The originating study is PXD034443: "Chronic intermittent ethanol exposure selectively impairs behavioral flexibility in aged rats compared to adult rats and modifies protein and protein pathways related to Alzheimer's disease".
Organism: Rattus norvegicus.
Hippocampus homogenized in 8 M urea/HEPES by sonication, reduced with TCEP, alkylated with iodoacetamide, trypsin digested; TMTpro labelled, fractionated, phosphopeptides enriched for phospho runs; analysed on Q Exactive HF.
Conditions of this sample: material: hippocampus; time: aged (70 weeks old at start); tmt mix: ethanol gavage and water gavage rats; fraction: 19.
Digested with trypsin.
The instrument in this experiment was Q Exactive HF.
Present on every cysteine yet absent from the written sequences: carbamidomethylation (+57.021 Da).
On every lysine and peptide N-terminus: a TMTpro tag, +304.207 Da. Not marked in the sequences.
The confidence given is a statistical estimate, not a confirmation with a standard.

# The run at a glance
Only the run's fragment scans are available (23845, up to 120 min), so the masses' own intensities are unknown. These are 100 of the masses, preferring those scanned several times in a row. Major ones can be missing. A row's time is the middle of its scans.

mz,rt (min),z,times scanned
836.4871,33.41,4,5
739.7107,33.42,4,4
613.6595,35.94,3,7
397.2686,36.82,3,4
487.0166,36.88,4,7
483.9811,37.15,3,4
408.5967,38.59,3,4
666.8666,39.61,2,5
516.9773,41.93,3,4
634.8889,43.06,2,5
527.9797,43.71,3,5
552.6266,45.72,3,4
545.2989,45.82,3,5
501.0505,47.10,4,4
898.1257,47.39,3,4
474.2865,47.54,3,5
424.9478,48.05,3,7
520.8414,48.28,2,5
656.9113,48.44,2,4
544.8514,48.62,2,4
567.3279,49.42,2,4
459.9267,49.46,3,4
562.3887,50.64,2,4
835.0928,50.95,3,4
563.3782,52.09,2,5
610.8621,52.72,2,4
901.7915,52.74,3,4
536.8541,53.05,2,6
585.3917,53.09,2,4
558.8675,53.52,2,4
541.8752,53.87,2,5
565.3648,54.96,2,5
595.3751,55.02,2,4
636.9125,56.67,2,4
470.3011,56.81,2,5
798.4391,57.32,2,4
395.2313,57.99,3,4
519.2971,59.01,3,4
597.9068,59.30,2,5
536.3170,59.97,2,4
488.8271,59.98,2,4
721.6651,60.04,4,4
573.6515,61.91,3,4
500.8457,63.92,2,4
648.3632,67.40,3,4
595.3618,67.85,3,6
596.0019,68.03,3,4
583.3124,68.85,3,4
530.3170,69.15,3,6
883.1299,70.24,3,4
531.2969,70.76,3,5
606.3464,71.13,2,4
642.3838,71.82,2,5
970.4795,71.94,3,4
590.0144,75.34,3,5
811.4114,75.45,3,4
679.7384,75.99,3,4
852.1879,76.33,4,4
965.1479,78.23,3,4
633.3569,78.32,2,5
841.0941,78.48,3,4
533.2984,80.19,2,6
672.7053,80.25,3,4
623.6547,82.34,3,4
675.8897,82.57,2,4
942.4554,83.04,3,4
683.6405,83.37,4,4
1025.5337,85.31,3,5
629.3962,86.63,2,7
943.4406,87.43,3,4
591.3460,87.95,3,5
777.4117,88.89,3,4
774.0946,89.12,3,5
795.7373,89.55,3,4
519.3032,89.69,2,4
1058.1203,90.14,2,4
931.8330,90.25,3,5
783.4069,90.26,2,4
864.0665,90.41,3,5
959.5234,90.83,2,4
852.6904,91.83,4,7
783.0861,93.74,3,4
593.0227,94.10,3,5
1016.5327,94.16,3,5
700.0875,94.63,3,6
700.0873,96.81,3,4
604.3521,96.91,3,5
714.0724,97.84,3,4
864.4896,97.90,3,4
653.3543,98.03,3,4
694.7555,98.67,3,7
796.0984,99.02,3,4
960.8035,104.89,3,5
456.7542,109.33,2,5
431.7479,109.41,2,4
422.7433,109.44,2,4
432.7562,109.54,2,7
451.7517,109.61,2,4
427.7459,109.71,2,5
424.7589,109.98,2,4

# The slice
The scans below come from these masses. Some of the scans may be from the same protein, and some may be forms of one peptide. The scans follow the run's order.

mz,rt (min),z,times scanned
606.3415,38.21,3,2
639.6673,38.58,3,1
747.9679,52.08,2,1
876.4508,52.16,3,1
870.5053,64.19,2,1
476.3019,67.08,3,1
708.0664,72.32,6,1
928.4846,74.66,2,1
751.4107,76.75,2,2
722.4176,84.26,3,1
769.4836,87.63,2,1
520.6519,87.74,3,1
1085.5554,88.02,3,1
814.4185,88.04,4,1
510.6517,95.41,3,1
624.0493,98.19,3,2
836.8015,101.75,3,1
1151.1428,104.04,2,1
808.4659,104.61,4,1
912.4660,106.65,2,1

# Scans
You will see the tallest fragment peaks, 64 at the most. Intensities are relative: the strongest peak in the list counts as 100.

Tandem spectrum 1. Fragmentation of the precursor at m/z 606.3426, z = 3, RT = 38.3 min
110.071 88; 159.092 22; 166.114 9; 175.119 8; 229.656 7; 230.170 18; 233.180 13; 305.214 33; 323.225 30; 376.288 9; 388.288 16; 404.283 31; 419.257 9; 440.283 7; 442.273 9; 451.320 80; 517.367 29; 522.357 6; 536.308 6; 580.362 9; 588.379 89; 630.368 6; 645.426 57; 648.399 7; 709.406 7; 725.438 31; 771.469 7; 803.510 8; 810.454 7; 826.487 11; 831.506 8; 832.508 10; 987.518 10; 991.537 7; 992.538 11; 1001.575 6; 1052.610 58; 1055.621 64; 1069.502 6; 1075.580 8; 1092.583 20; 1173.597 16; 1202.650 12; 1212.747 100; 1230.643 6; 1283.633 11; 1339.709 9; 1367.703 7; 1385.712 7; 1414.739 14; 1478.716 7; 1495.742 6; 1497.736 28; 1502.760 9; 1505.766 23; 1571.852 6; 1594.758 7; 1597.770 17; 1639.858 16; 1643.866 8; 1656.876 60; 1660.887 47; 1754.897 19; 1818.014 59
Marked peaks: y1 +K (451.320), y2 +H (588.379), y3 +H (725.438), y4 +T (826.487), b1 +V (404.283), b2 +I (517.367), b3 +Q (645.426), b4 +W (831.506), b5 +C (991.537), b6 +T (1092.583), y7-NH3 (1283.633), a1 (376.288), a4 (803.510), imm(H) (110.071), imm(W) (159.092), tag ion (305.214)
Candidates:
#1 VIQWCTHHK [0.99]
From: S-phase kinase-associated protein 1 (Skp1, Q6PEC4)

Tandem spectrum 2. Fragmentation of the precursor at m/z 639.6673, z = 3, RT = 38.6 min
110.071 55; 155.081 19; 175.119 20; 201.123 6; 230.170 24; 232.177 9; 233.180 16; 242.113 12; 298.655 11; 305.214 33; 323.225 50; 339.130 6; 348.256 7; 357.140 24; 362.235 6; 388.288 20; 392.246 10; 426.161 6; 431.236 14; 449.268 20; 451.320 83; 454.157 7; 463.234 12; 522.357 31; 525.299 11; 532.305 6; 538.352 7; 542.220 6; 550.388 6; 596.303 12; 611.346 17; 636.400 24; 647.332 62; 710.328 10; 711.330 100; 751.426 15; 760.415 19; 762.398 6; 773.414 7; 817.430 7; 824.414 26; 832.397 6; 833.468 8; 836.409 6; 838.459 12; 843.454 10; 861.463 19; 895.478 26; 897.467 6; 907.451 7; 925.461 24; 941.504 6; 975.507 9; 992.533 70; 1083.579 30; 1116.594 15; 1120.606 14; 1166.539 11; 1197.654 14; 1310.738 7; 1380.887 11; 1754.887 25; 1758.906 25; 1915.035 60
Marked peaks: y1 +K (451.320), y2 +A (522.357), y3 +N (636.400), y4 +D (751.426), y5 +S (838.459), y6 +G (895.478), y7 +P (992.533), b1 +S (392.246), b2 +G (449.268), b3 +M(ox) (596.303), b4 +D (711.330), b5 +L (824.414), b6 +T (925.461), y7-NH3 (975.507), b3-CH4SO (532.305), b4-CH4SO (647.332), b5-CH4SO (760.415), b6-CH4SO (861.463), b6-H2O (907.451), a6 (897.467), internal PGS (242.113), internal PGSD (357.140), internal PGSDNA (542.220), tag ion (305.214)
Candidates:
#1 SGM(ox)DLTPGSDNAK [0.99]
From: RCG46046 (Astn1, A6ID38)

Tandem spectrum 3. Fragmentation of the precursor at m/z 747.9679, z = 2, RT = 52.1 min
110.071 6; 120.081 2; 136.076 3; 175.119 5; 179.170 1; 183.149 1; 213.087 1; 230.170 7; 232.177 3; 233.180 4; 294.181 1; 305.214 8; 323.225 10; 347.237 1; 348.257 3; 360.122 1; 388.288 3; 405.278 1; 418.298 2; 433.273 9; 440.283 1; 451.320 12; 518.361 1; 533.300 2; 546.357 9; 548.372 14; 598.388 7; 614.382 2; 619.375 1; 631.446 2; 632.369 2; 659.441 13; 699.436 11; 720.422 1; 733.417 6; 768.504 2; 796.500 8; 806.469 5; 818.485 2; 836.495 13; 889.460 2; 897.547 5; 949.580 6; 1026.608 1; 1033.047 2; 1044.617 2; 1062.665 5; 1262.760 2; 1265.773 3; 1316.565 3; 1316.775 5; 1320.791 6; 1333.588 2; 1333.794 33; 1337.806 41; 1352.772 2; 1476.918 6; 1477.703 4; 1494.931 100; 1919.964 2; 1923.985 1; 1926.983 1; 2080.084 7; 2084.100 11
Marked peaks: y1 +K (451.320), y2 +F (598.388), y3 +T (699.436), y4 +H (836.495), y5 +L (949.580), y6 +L (1062.665), b1 +Q (433.273), b2 +L (546.357), b3 +L (659.441), b4 +H (796.500), b5 +T (897.547), b6 +F (1044.617), y4-H2O (818.485), b6-H2O (1026.608), a1 (405.278), a2 (518.361), a3 (631.446), a4 (768.504), p (1494.931), imm(H) (110.071), imm(F) (120.081), tag ion (305.214)
Candidates:
#1 QLLHTFK [0.99]
From: Fibronectin type III and SPRY domain-containing protein 1 (Fsd1, A0A9K3Y875)

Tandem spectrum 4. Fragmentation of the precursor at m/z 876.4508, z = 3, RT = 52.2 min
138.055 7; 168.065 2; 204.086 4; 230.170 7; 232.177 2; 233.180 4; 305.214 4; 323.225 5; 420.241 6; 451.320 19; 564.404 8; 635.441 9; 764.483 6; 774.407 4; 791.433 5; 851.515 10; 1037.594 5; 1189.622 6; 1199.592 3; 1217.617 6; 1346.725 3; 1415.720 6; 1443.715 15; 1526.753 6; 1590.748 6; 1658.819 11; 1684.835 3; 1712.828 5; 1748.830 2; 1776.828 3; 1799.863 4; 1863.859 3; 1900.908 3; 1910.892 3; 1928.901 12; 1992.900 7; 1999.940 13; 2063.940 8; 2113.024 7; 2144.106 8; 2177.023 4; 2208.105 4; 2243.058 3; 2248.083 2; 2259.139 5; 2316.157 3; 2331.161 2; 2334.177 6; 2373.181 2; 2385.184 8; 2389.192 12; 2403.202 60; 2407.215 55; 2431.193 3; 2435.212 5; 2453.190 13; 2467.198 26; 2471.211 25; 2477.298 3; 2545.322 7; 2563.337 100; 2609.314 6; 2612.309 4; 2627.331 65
Marked peaks: y1 +K (451.320), y2 +I (564.404), y3 +A (635.441), y4 +E (764.483), y5 +S (851.515), y6 +W (1037.594), y17 (2208.105), b1 +D (420.241), b4 +NTR (791.433), b9 (1217.617), b11 +PE (1443.715), b12 +M(ox) (1590.748), b13 +W (1776.828), b14 +S (1863.859), b15 +E (1992.900), b16 +A (2063.940), b17 +I (2177.023), y9-CH4SO (1346.725), y17-CH4SO (2144.106), b4-NH3 (774.407), b12-CH4SO (1526.753), b13-CH4SO (1712.828), b14-CH4SO (1799.863), b15-CH4SO (1928.901), b16-CH4SO (1999.940), b17-CH4SO (2113.024), a9 (1189.622), a11 (1415.720), a13 (1748.830), p (2627.331), tag ion (305.214)
Candidates:
#1 DNTRPGANSPEM(ox)WSEAIK [0.99]
From: ATP-dependent RNA helicase DDX1 (Ddx1, Q641Y8)

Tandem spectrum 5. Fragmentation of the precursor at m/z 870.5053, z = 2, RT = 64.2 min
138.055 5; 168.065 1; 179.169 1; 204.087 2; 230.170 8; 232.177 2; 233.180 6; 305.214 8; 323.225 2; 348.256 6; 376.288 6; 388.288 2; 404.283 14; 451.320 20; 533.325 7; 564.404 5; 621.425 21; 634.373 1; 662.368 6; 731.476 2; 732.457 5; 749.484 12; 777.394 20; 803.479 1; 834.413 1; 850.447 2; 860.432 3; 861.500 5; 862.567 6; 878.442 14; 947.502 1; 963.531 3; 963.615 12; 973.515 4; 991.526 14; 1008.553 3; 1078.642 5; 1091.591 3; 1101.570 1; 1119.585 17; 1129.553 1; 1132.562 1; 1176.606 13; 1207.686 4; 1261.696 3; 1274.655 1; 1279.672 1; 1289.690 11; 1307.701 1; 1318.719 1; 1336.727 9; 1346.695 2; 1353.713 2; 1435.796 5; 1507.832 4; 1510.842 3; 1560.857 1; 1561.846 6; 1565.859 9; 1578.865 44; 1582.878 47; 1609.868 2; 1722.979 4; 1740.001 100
Marked peaks: y1 +K (451.320), y2 +L (564.404), y3 +G (621.425), y4 +Q (749.484), y5 +L (862.567), y6 +T (963.615), y7 +D (1078.642), y8 +E (1207.686), y9 +E (1336.727), b1 +V (404.283), b2 +E (533.325), b3 +E (662.368), b4 +D (777.394), b5 +T (878.442), b6 +L (991.526), b7 +Q (1119.585), b8 +G (1176.606), b9 +L (1289.690), y4-H2O (731.476), y4-NH3 (732.457), y9-H2O (1318.719), b5-H2O (860.432), b6-H2O (973.515), b7-H2O (1101.570), a1 (376.288), a3 (634.373), a5 (850.447), a6 (963.531), a7 (1091.591), a9 (1261.696), p-H2O²⁺ (861.500), p (1740.001), tag ion (305.214)
Candidates:
#1 VEEDTLQGLK [0.99]
From: Very long-chain specific acyl-CoA dehydrogenase, mitochondrial (Acadvl, P45953)

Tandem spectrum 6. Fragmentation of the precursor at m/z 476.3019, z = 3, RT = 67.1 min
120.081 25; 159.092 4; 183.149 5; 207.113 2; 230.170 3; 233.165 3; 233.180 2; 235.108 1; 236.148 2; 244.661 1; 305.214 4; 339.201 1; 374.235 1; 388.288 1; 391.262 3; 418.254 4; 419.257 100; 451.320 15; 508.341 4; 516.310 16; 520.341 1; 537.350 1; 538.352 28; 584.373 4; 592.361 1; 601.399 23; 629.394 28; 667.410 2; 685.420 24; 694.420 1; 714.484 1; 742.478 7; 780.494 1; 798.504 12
Marked peaks: y1 +K (451.320), y2 +S (538.352), y3 +F (685.420), y4 +I (798.504), b1 +N (419.257), b2 +P (516.310), b3 +I (629.394), b4 +I (742.478), y2-H2O (520.341), y3-H2O (667.410), y4-H2O (780.494), a1 (391.262), a3 (601.399), a4 (714.484), internal FS-CO (207.113), internal FS (235.108), imm(F) (120.081), tag ion (305.214)
Candidates:
#1 NPIIFSK [0.99]
From: Oxaloacetate tautomerase Fahd2a, mitochondrial (Fahd2a, B2RYW9)

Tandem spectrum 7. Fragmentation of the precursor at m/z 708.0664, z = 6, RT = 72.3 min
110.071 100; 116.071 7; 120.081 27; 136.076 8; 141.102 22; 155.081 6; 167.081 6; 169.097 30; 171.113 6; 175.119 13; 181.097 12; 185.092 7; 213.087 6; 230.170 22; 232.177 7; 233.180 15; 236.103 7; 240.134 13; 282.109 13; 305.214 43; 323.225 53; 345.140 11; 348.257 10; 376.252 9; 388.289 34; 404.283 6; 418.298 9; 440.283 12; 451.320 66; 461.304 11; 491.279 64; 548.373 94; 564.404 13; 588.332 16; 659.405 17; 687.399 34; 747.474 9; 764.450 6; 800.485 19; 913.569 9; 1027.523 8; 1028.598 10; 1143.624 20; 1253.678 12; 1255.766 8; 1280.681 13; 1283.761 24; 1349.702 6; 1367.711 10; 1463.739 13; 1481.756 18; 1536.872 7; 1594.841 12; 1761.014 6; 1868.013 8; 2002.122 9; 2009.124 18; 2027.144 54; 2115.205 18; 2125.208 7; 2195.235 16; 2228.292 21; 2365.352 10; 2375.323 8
Marked peaks: no assignments
Candidates: no peptide assigned

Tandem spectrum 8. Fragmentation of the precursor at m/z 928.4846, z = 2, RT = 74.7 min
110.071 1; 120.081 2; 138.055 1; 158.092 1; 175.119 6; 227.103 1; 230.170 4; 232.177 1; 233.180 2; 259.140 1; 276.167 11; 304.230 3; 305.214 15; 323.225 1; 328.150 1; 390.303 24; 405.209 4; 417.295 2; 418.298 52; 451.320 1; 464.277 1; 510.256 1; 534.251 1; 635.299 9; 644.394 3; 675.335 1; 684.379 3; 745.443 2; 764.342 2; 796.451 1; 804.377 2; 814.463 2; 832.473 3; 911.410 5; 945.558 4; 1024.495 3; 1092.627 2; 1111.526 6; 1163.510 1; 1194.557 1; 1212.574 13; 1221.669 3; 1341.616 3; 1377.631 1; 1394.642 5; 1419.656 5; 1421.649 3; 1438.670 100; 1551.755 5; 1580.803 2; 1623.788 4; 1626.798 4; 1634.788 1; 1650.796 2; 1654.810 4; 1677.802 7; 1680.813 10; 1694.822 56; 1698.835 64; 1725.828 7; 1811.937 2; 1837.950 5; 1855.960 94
Marked peaks: y1 +R (175.119), y2 +T (276.167), y3 +E (405.209), y4 +E (534.251), y5 +T (635.299), y6 +E (764.342), y7 +F (911.410), y8 +L (1024.495), y9 +S (1111.526), y10 +T (1212.574), y11 +E (1341.616), y12 +P (1438.670), b1 +L (418.298), b3 +PE (644.394), b4 +T (745.443), b5 +S (832.473), b6 +L (945.558), b7 +F (1092.627), b8 +E (1221.669), b11 +TEE (1580.803), y1-NH3 (158.092), y2-NH3 (259.140), y10-H2O (1194.557), y12-NH3 (1421.649), b5-H2O (814.463), a1 (390.303), p (1855.960), internal PE (227.103), internal PET (328.150), internal PETSLF (675.335), imm(F) (120.081), tag ion (305.214)
Candidates:
#1 LPETSLFETEETR [0.99]
From: Lysine--tRNA ligase (Kars1, Q5XIM7)

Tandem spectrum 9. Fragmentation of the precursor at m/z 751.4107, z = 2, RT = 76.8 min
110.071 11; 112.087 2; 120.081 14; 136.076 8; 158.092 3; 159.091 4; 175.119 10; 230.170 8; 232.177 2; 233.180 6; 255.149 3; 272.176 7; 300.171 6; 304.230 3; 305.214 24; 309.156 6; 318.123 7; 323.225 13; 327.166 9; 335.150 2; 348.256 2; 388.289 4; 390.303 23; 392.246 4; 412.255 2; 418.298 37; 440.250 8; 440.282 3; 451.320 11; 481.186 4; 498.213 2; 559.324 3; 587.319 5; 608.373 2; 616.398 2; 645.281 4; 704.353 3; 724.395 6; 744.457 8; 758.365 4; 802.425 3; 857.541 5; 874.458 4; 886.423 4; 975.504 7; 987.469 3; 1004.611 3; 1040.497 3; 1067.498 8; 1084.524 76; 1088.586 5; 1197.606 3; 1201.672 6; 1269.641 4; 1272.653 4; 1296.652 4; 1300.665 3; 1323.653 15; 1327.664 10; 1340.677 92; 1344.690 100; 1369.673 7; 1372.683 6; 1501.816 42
Marked peaks: y1 +R (175.119), y2 +C (335.150), y3 +Y (498.213), y4 +F (645.281), y5 +L (758.365), y6 +Q (886.423), y7 +T (987.469), y8 +P (1084.524), b1 +I (418.298), b3 +PT (616.398), b4 +Q (744.457), b5 +L (857.541), b6 +F (1004.611), y1-NH3 (158.092), y2-NH3 (318.123), y3-NH3 (481.186), y8-NH3 (1067.498), a1 (390.303), p (1501.816), internal PTQ-H2O (309.156), internal PTQ (327.166), internal PTQL (440.250), internal PTQLF (587.319), imm(R-NH3) (112.087), imm(F) (120.081), imm(Y) (136.076), tag ion (305.214)
Candidates:
#1 IPTQLFYCR [0.99]
From: Volume-regulated anion channel subunit LRRC8A (Lrrc8a, Q4V8I7)

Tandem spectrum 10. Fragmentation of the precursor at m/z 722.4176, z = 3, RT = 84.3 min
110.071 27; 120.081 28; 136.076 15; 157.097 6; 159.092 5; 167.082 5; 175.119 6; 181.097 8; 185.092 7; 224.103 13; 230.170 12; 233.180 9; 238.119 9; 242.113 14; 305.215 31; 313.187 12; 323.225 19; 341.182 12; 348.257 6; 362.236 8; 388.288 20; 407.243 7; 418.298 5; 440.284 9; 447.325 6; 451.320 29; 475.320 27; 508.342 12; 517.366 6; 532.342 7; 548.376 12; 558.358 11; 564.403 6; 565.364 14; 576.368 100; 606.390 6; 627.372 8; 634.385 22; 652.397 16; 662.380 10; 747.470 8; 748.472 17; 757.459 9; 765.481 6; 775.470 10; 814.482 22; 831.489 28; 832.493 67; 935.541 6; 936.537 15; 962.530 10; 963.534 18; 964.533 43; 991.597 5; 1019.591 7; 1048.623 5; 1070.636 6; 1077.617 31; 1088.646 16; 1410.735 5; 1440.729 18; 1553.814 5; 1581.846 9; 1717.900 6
Marked peaks: no assignments
Candidates: no reliable match

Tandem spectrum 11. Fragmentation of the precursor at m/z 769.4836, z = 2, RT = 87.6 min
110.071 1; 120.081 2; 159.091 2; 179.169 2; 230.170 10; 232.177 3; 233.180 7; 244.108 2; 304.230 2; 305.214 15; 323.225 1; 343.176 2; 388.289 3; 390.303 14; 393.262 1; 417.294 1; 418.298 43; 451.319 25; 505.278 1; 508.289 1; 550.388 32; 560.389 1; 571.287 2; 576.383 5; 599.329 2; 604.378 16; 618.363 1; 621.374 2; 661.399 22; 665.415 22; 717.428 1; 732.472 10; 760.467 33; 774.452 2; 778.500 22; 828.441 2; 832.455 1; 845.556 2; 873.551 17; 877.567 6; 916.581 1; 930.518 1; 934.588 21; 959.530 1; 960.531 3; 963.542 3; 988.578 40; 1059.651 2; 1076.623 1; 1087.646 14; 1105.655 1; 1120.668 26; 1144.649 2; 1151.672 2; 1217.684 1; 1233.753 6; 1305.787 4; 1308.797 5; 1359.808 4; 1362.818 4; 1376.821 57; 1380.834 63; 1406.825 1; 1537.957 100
Marked peaks: y1 +K (451.319), y2 +V (550.388), y3 +D (665.415), y4 +I (778.500), y5 +V (877.567), y6 +G (934.588), y7 +W (1120.668), b1 +L (418.298), b2 +W (604.378), b3 +G (661.399), b4 +V (760.467), b5 +I (873.551), b6 +D (988.578), b7 +V (1087.646), y6-H2O (916.581), a1 (390.303), a2 (576.383), a4 (732.472), a5 (845.556), a7 (1059.651), p (1537.957), internal WG (244.108), internal WGV (343.176), imm(W) (159.091), tag ion (305.214)
Candidates:
#1 LWGVIDVK [0.99]
From: Cysteine and histidine-rich domain-containing protein 1 (Chordc1, D4A4T9)

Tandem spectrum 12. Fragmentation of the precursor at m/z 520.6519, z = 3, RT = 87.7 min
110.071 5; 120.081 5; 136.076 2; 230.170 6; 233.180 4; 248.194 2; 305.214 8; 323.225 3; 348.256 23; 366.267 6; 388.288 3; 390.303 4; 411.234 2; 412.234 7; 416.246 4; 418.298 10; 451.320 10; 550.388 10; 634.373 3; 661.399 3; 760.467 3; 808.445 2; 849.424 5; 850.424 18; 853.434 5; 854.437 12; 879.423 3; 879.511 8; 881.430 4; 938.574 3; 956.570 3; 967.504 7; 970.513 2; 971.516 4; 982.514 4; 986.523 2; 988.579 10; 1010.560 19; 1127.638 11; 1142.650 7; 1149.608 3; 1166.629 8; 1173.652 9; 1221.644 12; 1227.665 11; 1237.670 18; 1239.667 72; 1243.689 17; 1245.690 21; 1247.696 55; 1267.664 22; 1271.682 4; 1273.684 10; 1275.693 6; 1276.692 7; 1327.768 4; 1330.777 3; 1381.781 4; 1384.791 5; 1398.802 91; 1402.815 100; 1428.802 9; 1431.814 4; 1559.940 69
Marked peaks: y1 +K (451.320), y2 +V (550.388), y6 (956.570), y7 +W (1142.650), b1 +L (418.298), b3 +WG (661.399), b4 +V (760.467), b6 +ID(na) (1010.560), a1 (390.303), p (1559.940), tag ion (305.214)
Candidates:
#1 LWGVIDVK and a sodium ion in place of a proton (+21.982 Da), position not fixed by the fragments [0.40]
#2 anything else [0.60]
From: Cysteine and histidine-rich domain-containing protein 1 (Chordc1, D4A4T9), if the peptide is right

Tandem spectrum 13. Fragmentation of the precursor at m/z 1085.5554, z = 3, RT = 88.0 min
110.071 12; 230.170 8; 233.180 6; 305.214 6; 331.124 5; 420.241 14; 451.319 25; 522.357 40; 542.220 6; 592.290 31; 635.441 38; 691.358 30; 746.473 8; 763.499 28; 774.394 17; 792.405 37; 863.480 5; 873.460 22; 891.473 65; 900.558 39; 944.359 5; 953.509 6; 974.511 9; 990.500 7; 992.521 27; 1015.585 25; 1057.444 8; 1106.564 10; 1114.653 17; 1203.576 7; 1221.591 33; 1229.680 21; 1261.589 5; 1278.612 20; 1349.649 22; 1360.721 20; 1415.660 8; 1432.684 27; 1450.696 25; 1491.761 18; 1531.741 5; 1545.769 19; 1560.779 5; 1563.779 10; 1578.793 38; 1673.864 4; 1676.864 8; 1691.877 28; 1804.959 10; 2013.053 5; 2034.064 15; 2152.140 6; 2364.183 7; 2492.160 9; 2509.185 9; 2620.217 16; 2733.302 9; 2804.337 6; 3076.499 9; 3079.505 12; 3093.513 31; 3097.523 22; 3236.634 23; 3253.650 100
Marked peaks: y1 +K (451.319), y2 +A (522.357), y3 +I (635.441), y4 +Q (763.499), y5 +H (900.558), y6 +D (1015.585), y7 +V (1114.653), y8 +D (1229.680), y9 +M (1360.721), y10 +M (1491.761), y11 +S (1578.793), y12 +L (1691.877), y13 +I (1804.959), y14²⁺ +T (953.509), y16 +GA (2034.064), y19 +TND (2364.183), b1 +D (420.241), b3 +GD (592.290), b4 +V (691.358), b5 +T (792.405), b6 +V (891.473), b7 +T (992.521), b8 +N (1106.564), b9 +D (1221.591), b10 +G (1278.612), b11 +A (1349.649), b12 +T (1450.696), b13 +I (1563.779), b14 +L (1676.864), b21 (2492.160), b22 +Q (2620.217), b23 +I (2733.302), b24 +A (2804.337), y4-NH3 (746.473), y11-H2O (1560.779), y12-H2O (1673.864), b5-H2O (774.394), b6-H2O (873.460), b7-H2O (974.511), b9-H2O (1203.576), b10-NH3 (1261.589), b12-H2O (1432.684), b13-H2O (1545.769), a6 (863.480), internal TND (331.124), imm(H) (110.071), tag ion (305.214)
Candidates:
#1 DGDVTVTNDGATILSMMDVDHQIAK [0.99]
From: T-complex protein 1 subunit epsilon (Cct5, Q68FQ0)

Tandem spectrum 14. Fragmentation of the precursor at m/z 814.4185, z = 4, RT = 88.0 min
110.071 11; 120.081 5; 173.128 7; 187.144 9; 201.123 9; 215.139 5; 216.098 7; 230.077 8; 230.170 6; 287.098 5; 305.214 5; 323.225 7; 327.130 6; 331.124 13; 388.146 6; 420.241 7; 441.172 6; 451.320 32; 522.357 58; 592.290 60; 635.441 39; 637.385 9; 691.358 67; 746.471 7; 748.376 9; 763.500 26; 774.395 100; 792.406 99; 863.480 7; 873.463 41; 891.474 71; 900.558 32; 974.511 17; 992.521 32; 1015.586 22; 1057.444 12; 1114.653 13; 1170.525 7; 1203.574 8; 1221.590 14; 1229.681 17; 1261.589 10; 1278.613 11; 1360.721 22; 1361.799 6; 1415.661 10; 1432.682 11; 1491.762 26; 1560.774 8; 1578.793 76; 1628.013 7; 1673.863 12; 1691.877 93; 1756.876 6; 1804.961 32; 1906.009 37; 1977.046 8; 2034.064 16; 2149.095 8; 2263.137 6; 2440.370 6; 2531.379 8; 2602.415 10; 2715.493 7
Same neutral mass as scan 13, in a different charge state and at about the same time. The peaks in common include that scan's y7, y8, y9, y10, y11, y12, y13 and y16.
Marked peaks: y1 +K (451.320), y2 +A (522.357), y3 +I (635.441), y4 +Q (763.500), y5 +H (900.558), y6 +D (1015.586), y7 +V (1114.653), y8 +D (1229.681), y9 +M (1360.721), y10 +M (1491.762), y11 +S (1578.793), y12 +L (1691.877), y13 +I (1804.961), y14 +T (1906.009), y15 +A (1977.046), y16 +G (2034.064), y17 +D (2149.095), y18 +N (2263.137), b1 +D (420.241), b3 +GD (592.290), b4 +V (691.358), b5 +T (792.406), b6 +V (891.474), b7 +T (992.521), b9 +ND (1221.590), b10 +G (1278.613), y4-NH3 (746.471), y11-H2O (1560.774), y12-H2O (1673.863), b5-H2O (774.395), b6-H2O (873.463), b7-H2O (974.511), b9-H2O (1203.574), b10-NH3 (1261.589), b12-H2O (1432.682), a6 (863.480), internal VT-CO (173.128), internal TI-CO (187.144), internal VT (201.123), internal TI (215.139), internal TN (216.098), internal ND (230.077), internal NDG (287.098), internal TND (331.124), internal TNDG (388.146), imm(H) (110.071), tag ion (305.214)
Candidates:
#1 DGDVTVTNDGATILSMMDVDHQIAK [0.99]
From: T-complex protein 1 subunit epsilon (Cct5, Q68FQ0)

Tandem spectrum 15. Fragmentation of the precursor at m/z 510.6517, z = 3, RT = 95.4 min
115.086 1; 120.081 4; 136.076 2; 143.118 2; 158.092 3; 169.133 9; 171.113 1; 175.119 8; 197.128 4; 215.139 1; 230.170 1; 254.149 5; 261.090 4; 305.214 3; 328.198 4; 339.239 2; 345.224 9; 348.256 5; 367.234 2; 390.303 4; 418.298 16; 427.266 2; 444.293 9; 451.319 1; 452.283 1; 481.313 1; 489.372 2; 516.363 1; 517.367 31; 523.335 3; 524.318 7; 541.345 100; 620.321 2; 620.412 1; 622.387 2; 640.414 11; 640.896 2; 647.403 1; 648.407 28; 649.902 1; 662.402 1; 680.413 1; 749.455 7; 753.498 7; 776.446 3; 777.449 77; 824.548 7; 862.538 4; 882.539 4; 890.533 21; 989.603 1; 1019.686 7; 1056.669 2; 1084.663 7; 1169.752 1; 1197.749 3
Marked peaks: y1 +R (175.119), y3 +GL (345.224), y4 +V (444.293), y5 +P (541.345), y6 +V (640.414), y7 +L (753.498), y8 +E (882.539), b1 +L (418.298), b2 +V (517.367), b3 +M (648.407), b4 +E (777.449), b5 +L (890.533), b6 +V (989.603), y1-NH3 (158.092), y3-NH3 (328.198), y4-NH3 (427.266), y5-NH3 (524.318), a1 (390.303), a2 (489.372), a3 (620.412), a4 (749.455), a5 (862.538), internal GL-CO (143.118), internal VP-CO (169.133), internal GL (171.113), internal VP (197.128), internal PVG (254.149), internal ME (261.090), internal PVGL (367.234), tag ion (305.214)
Candidates:
#1 LVMELVPVGLR [0.99]
From: Sodium/myo-inositol cotransporter (Slc5a3, A0A8I6GM79)

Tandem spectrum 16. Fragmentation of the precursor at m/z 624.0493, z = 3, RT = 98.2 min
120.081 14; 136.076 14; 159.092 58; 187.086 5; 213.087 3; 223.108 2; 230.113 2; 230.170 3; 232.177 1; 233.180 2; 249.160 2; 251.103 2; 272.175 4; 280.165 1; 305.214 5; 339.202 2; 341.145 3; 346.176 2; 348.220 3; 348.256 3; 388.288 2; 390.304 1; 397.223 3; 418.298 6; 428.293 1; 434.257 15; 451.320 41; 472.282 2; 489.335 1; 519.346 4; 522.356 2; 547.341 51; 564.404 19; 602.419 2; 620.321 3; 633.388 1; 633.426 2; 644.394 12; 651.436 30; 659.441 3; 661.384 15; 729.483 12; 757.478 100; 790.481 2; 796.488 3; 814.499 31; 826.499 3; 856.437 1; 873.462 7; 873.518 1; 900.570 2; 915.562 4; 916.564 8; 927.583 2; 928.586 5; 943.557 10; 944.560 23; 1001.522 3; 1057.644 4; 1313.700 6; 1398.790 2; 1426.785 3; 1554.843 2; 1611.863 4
Marked peaks: y1 +K (451.320), y2 +L (564.404), y3 +S (651.436), y4 +Y (814.499), y5 +I (927.583), b1 +E (434.257), b2 +I (547.341), b3 +P (644.394), b4 +L (757.478), b5 +W (943.557), y3-H2O (633.426), y4-H2O (796.488), a2 (519.346), a4 (729.483), a5 (915.562), internal YS-CO (223.108), internal YS (251.103), internal PLW (397.223), imm(Y) (136.076), imm(W) (159.092), tag ion (305.214)
Candidates:
#1 EIPLWIYSLK [0.99]
From: Volume-regulated anion channel subunit LRRC8A (Lrrc8a, Q4V8I7)

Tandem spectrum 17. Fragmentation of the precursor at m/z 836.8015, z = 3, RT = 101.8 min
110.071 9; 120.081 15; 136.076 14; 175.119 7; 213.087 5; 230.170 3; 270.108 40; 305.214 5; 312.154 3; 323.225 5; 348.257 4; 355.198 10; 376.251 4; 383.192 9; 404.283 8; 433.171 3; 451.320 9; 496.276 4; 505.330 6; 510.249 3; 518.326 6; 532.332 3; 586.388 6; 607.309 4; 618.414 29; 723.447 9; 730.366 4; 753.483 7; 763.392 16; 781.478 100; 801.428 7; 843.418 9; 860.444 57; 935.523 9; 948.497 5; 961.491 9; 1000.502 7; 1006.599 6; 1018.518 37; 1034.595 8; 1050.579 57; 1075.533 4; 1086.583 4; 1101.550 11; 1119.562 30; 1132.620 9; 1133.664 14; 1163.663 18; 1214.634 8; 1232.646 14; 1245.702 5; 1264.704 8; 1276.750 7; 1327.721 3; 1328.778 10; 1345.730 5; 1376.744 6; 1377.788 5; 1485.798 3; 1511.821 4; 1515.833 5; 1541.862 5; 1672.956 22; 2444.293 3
Marked peaks: y1 +R (175.119), y4 +GMF (510.249), y7 +PGV (763.392), y8 +P (860.444), y9 +T (961.491), y10 +G (1018.518), y11 +T (1119.562), y12 +L (1232.646), y13 +L (1345.730), b1 +V (404.283), b2 +T (505.330), b3 +L (618.414), b4 +Y (781.478), b7 +PGD (1050.579), b8 +I (1163.663), b9 +L (1276.750), y8-NH3 (843.418), y10-H2O (1000.502), y11-H2O (1101.550), y12-H2O (1214.634), y13-H2O (1327.721), a4 (753.483), internal PGD (270.108), internal PGDI (383.192), internal YPGD (433.171), internal PGDIL (496.276), imm(F) (120.081), imm(Y) (136.076), tag ion (305.214)
Candidates:
#1 VTLYPGDILLTGTPPGVGMFR [0.99]
From: Oxaloacetate tautomerase Fahd2a, mitochondrial (Fahd2a, B2RYW9)

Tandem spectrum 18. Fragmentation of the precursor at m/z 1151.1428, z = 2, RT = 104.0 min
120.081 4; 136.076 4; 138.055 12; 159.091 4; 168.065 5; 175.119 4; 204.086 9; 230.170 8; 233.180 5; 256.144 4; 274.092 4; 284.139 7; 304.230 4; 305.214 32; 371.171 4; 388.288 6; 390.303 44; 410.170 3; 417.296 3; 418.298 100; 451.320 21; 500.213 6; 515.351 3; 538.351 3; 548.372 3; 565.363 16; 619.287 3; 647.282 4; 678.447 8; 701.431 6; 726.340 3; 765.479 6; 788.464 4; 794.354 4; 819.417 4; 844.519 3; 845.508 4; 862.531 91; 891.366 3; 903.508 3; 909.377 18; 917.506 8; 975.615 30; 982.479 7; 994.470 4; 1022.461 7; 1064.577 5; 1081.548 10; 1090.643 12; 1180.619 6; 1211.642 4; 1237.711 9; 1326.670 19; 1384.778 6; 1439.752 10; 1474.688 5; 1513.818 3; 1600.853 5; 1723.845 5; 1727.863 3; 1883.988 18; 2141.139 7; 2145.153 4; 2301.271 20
Marked peaks: y1 +K (451.320), y2 +N (565.363), y3 +L (678.447), y4 +S (765.479), y5 +P (862.531), y6 +L (975.615), y7 +D (1090.643), y8 +F (1237.711), y9 +F (1384.778), y10 +E (1513.818), y11 +S (1600.853), y13 +PW (1883.988), b1 +I (418.298), b2 +P (515.351), b3 +W (701.431), b4 +S (788.464), b5 +E (917.506), b6 +F (1064.577), b7 +F (1211.642), b8 +D (1326.670), b9 +L (1439.752), y5-H2O (844.519), y5-NH3 (845.508), a1 (390.303), p (2301.271), internal PW-CO (256.144), internal PW (284.139), internal PWS (371.171), internal FFD (410.170), internal PWSE (500.213), internal PWSEF (647.282), internal PWSEFF (794.354), imm(F) (120.081), imm(W) (159.091), tag ion (305.214)
Candidates:
#1 IPWSEFFDLPSLNK [0.99]
From: GDP-fucose protein O-fucosyltransferase 2 (Pofut2, D3ZUN5)

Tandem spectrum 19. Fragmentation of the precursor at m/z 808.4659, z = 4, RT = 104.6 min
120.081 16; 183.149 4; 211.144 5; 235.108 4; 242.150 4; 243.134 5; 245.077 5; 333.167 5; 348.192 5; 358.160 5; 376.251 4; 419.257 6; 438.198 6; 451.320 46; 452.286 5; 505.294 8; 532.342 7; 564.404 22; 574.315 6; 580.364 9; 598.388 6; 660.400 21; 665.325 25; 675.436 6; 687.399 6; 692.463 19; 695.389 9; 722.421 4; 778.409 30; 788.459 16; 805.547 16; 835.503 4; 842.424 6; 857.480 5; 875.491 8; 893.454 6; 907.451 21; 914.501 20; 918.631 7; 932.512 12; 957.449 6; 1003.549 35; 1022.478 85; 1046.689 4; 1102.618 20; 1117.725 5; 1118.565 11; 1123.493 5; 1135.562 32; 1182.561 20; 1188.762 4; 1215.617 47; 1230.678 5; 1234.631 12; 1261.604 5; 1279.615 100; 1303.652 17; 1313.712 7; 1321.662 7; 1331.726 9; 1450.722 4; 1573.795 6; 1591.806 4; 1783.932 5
Marked peaks: y1 +K (451.320), y2 +L (564.404), y3 +Q (692.463), y4 +L (805.547), y5 +L (918.631), y6 +Q (1046.689), y7 +A (1117.725), y8 +A (1188.762), b1 +N (419.257), b2 +L (532.342), b3 +Q (660.400), b4 +Q (788.459), b5 +S (875.491), b6 +G (932.512), b7 +A (1003.549), b8 +V (1102.618), b9 +Q (1230.678), b10 +T (1331.726), b12 +ME (1591.806), y3-NH3 (675.436), b5-H2O (857.480), b6-H2O (914.501), b10-H2O (1313.712), b12-H2O (1573.795), b14-H2O (1783.932), internal PLIQ (452.286)
Candidates:
#1 NLQQSGAVQTMEPLIQAAQLLQLK [0.99]
From: Unconventional myosin-Vb (Myo5b, P70569)
Another precursor seems to contribute: AECLEDLVSFIIEEPPQDM(ox)DEK, 4+, precursor 808.65. Ions: b2 (505.294), y2 (580.364), b3 (665.325), y3 (695.389), b4 (778.409), y4 (842.424), b5 (907.451), y5 (957.449), b6 (1022.478), b7 (1135.562), y7 (1182.561), b8 (1234.631), y8 (1279.615), b9 (1321.662)

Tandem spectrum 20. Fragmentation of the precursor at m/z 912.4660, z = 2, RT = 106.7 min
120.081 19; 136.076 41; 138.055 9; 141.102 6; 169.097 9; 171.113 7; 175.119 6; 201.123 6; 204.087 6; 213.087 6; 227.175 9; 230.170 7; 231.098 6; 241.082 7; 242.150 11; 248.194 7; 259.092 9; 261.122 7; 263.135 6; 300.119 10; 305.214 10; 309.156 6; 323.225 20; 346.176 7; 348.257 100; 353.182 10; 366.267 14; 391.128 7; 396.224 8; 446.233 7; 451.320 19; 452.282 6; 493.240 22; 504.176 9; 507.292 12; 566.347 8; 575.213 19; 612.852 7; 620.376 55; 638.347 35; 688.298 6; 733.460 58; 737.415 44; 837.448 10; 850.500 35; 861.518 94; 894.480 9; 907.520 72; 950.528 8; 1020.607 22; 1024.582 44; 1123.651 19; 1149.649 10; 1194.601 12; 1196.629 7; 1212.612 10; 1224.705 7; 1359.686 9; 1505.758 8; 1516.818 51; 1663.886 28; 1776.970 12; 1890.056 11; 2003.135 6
Marked peaks: b2 +MA (507.292), b3 +I (620.376), b4 +L (733.460), b5 +Q (861.518), b6 +Y (1024.582), b7 +V (1123.651), b8 +T (1224.705), imm(Y) (136.076), tag ion (305.214)
Candidates:
#1 MAILQYVTESMAY [0.99]
From: Very long-chain specific acyl-CoA dehydrogenase, mitochondrial (Acadvl, P45953)

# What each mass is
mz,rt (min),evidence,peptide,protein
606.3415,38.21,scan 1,VIQWCTHHK,Skp1
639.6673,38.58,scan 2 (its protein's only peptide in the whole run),SGM(ox)DLTPGSDNAK,Astn1 (rests on one peptide)
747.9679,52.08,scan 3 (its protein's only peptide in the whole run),QLLHTFK,Fsd1 (rests on one peptide)
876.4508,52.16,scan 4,DNTRPGANSPEM(ox)WSEAIK,Ddx1
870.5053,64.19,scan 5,VEEDTLQGLK,Acadvl
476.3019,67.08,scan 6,NPIIFSK,Fahd2a
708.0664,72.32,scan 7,unlabelled,-
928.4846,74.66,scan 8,LPETSLFETEETR,Kars1
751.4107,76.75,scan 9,IPTQLFYCR,Lrrc8a
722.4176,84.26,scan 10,unlabelled,-
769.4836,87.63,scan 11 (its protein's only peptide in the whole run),LWGVIDVK,Chordc1 (rests on one peptide)
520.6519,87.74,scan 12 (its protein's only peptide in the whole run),LWGVIDVK with a sodium ion in place of a proton (+21.982 Da) (unlocalised) (only a guess),"Chordc1, if the peptide is right (rests on one peptide)"
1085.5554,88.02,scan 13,DGDVTVTNDGATILSMMDVDHQIAK,Cct5
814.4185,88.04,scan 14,DGDVTVTNDGATILSMMDVDHQIAK,Cct5
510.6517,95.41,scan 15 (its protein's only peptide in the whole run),LVMELVPVGLR,Slc5a3 (rests on one peptide)
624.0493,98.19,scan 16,EIPLWIYSLK,Lrrc8a
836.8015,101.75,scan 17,VTLYPGDILLTGTPPGVGMFR,Fahd2a
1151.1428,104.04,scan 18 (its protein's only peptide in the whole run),IPWSEFFDLPSLNK,Pofut2 (rests on one peptide)
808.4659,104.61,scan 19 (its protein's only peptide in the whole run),NLQQSGAVQTMEPLIQAAQLLQLK,Myo5b (rests on one peptide)
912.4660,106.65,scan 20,MAILQYVTESMAY,Acadvl

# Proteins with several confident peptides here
- Scans 5 and 20: 2 peptides of Very long-chain specific acyl-CoA dehydrogenase, mitochondrial (Acadvl, P45953). These scans cover residues 128-137 and 386-398 of its 655 residues.
- Scans 6 and 17: 2 peptides of Oxaloacetate tautomerase Fahd2a, mitochondrial (Fahd2a, B2RYW9). These scans cover residues 129-135 and 266-286 of its 313 residues.
- Scans 9 and 16: 2 peptides of Volume-regulated anion channel subunit LRRC8A (Lrrc8a, Q4V8I7). These scans cover residues 507-516 and 677-685 of its 810 residues.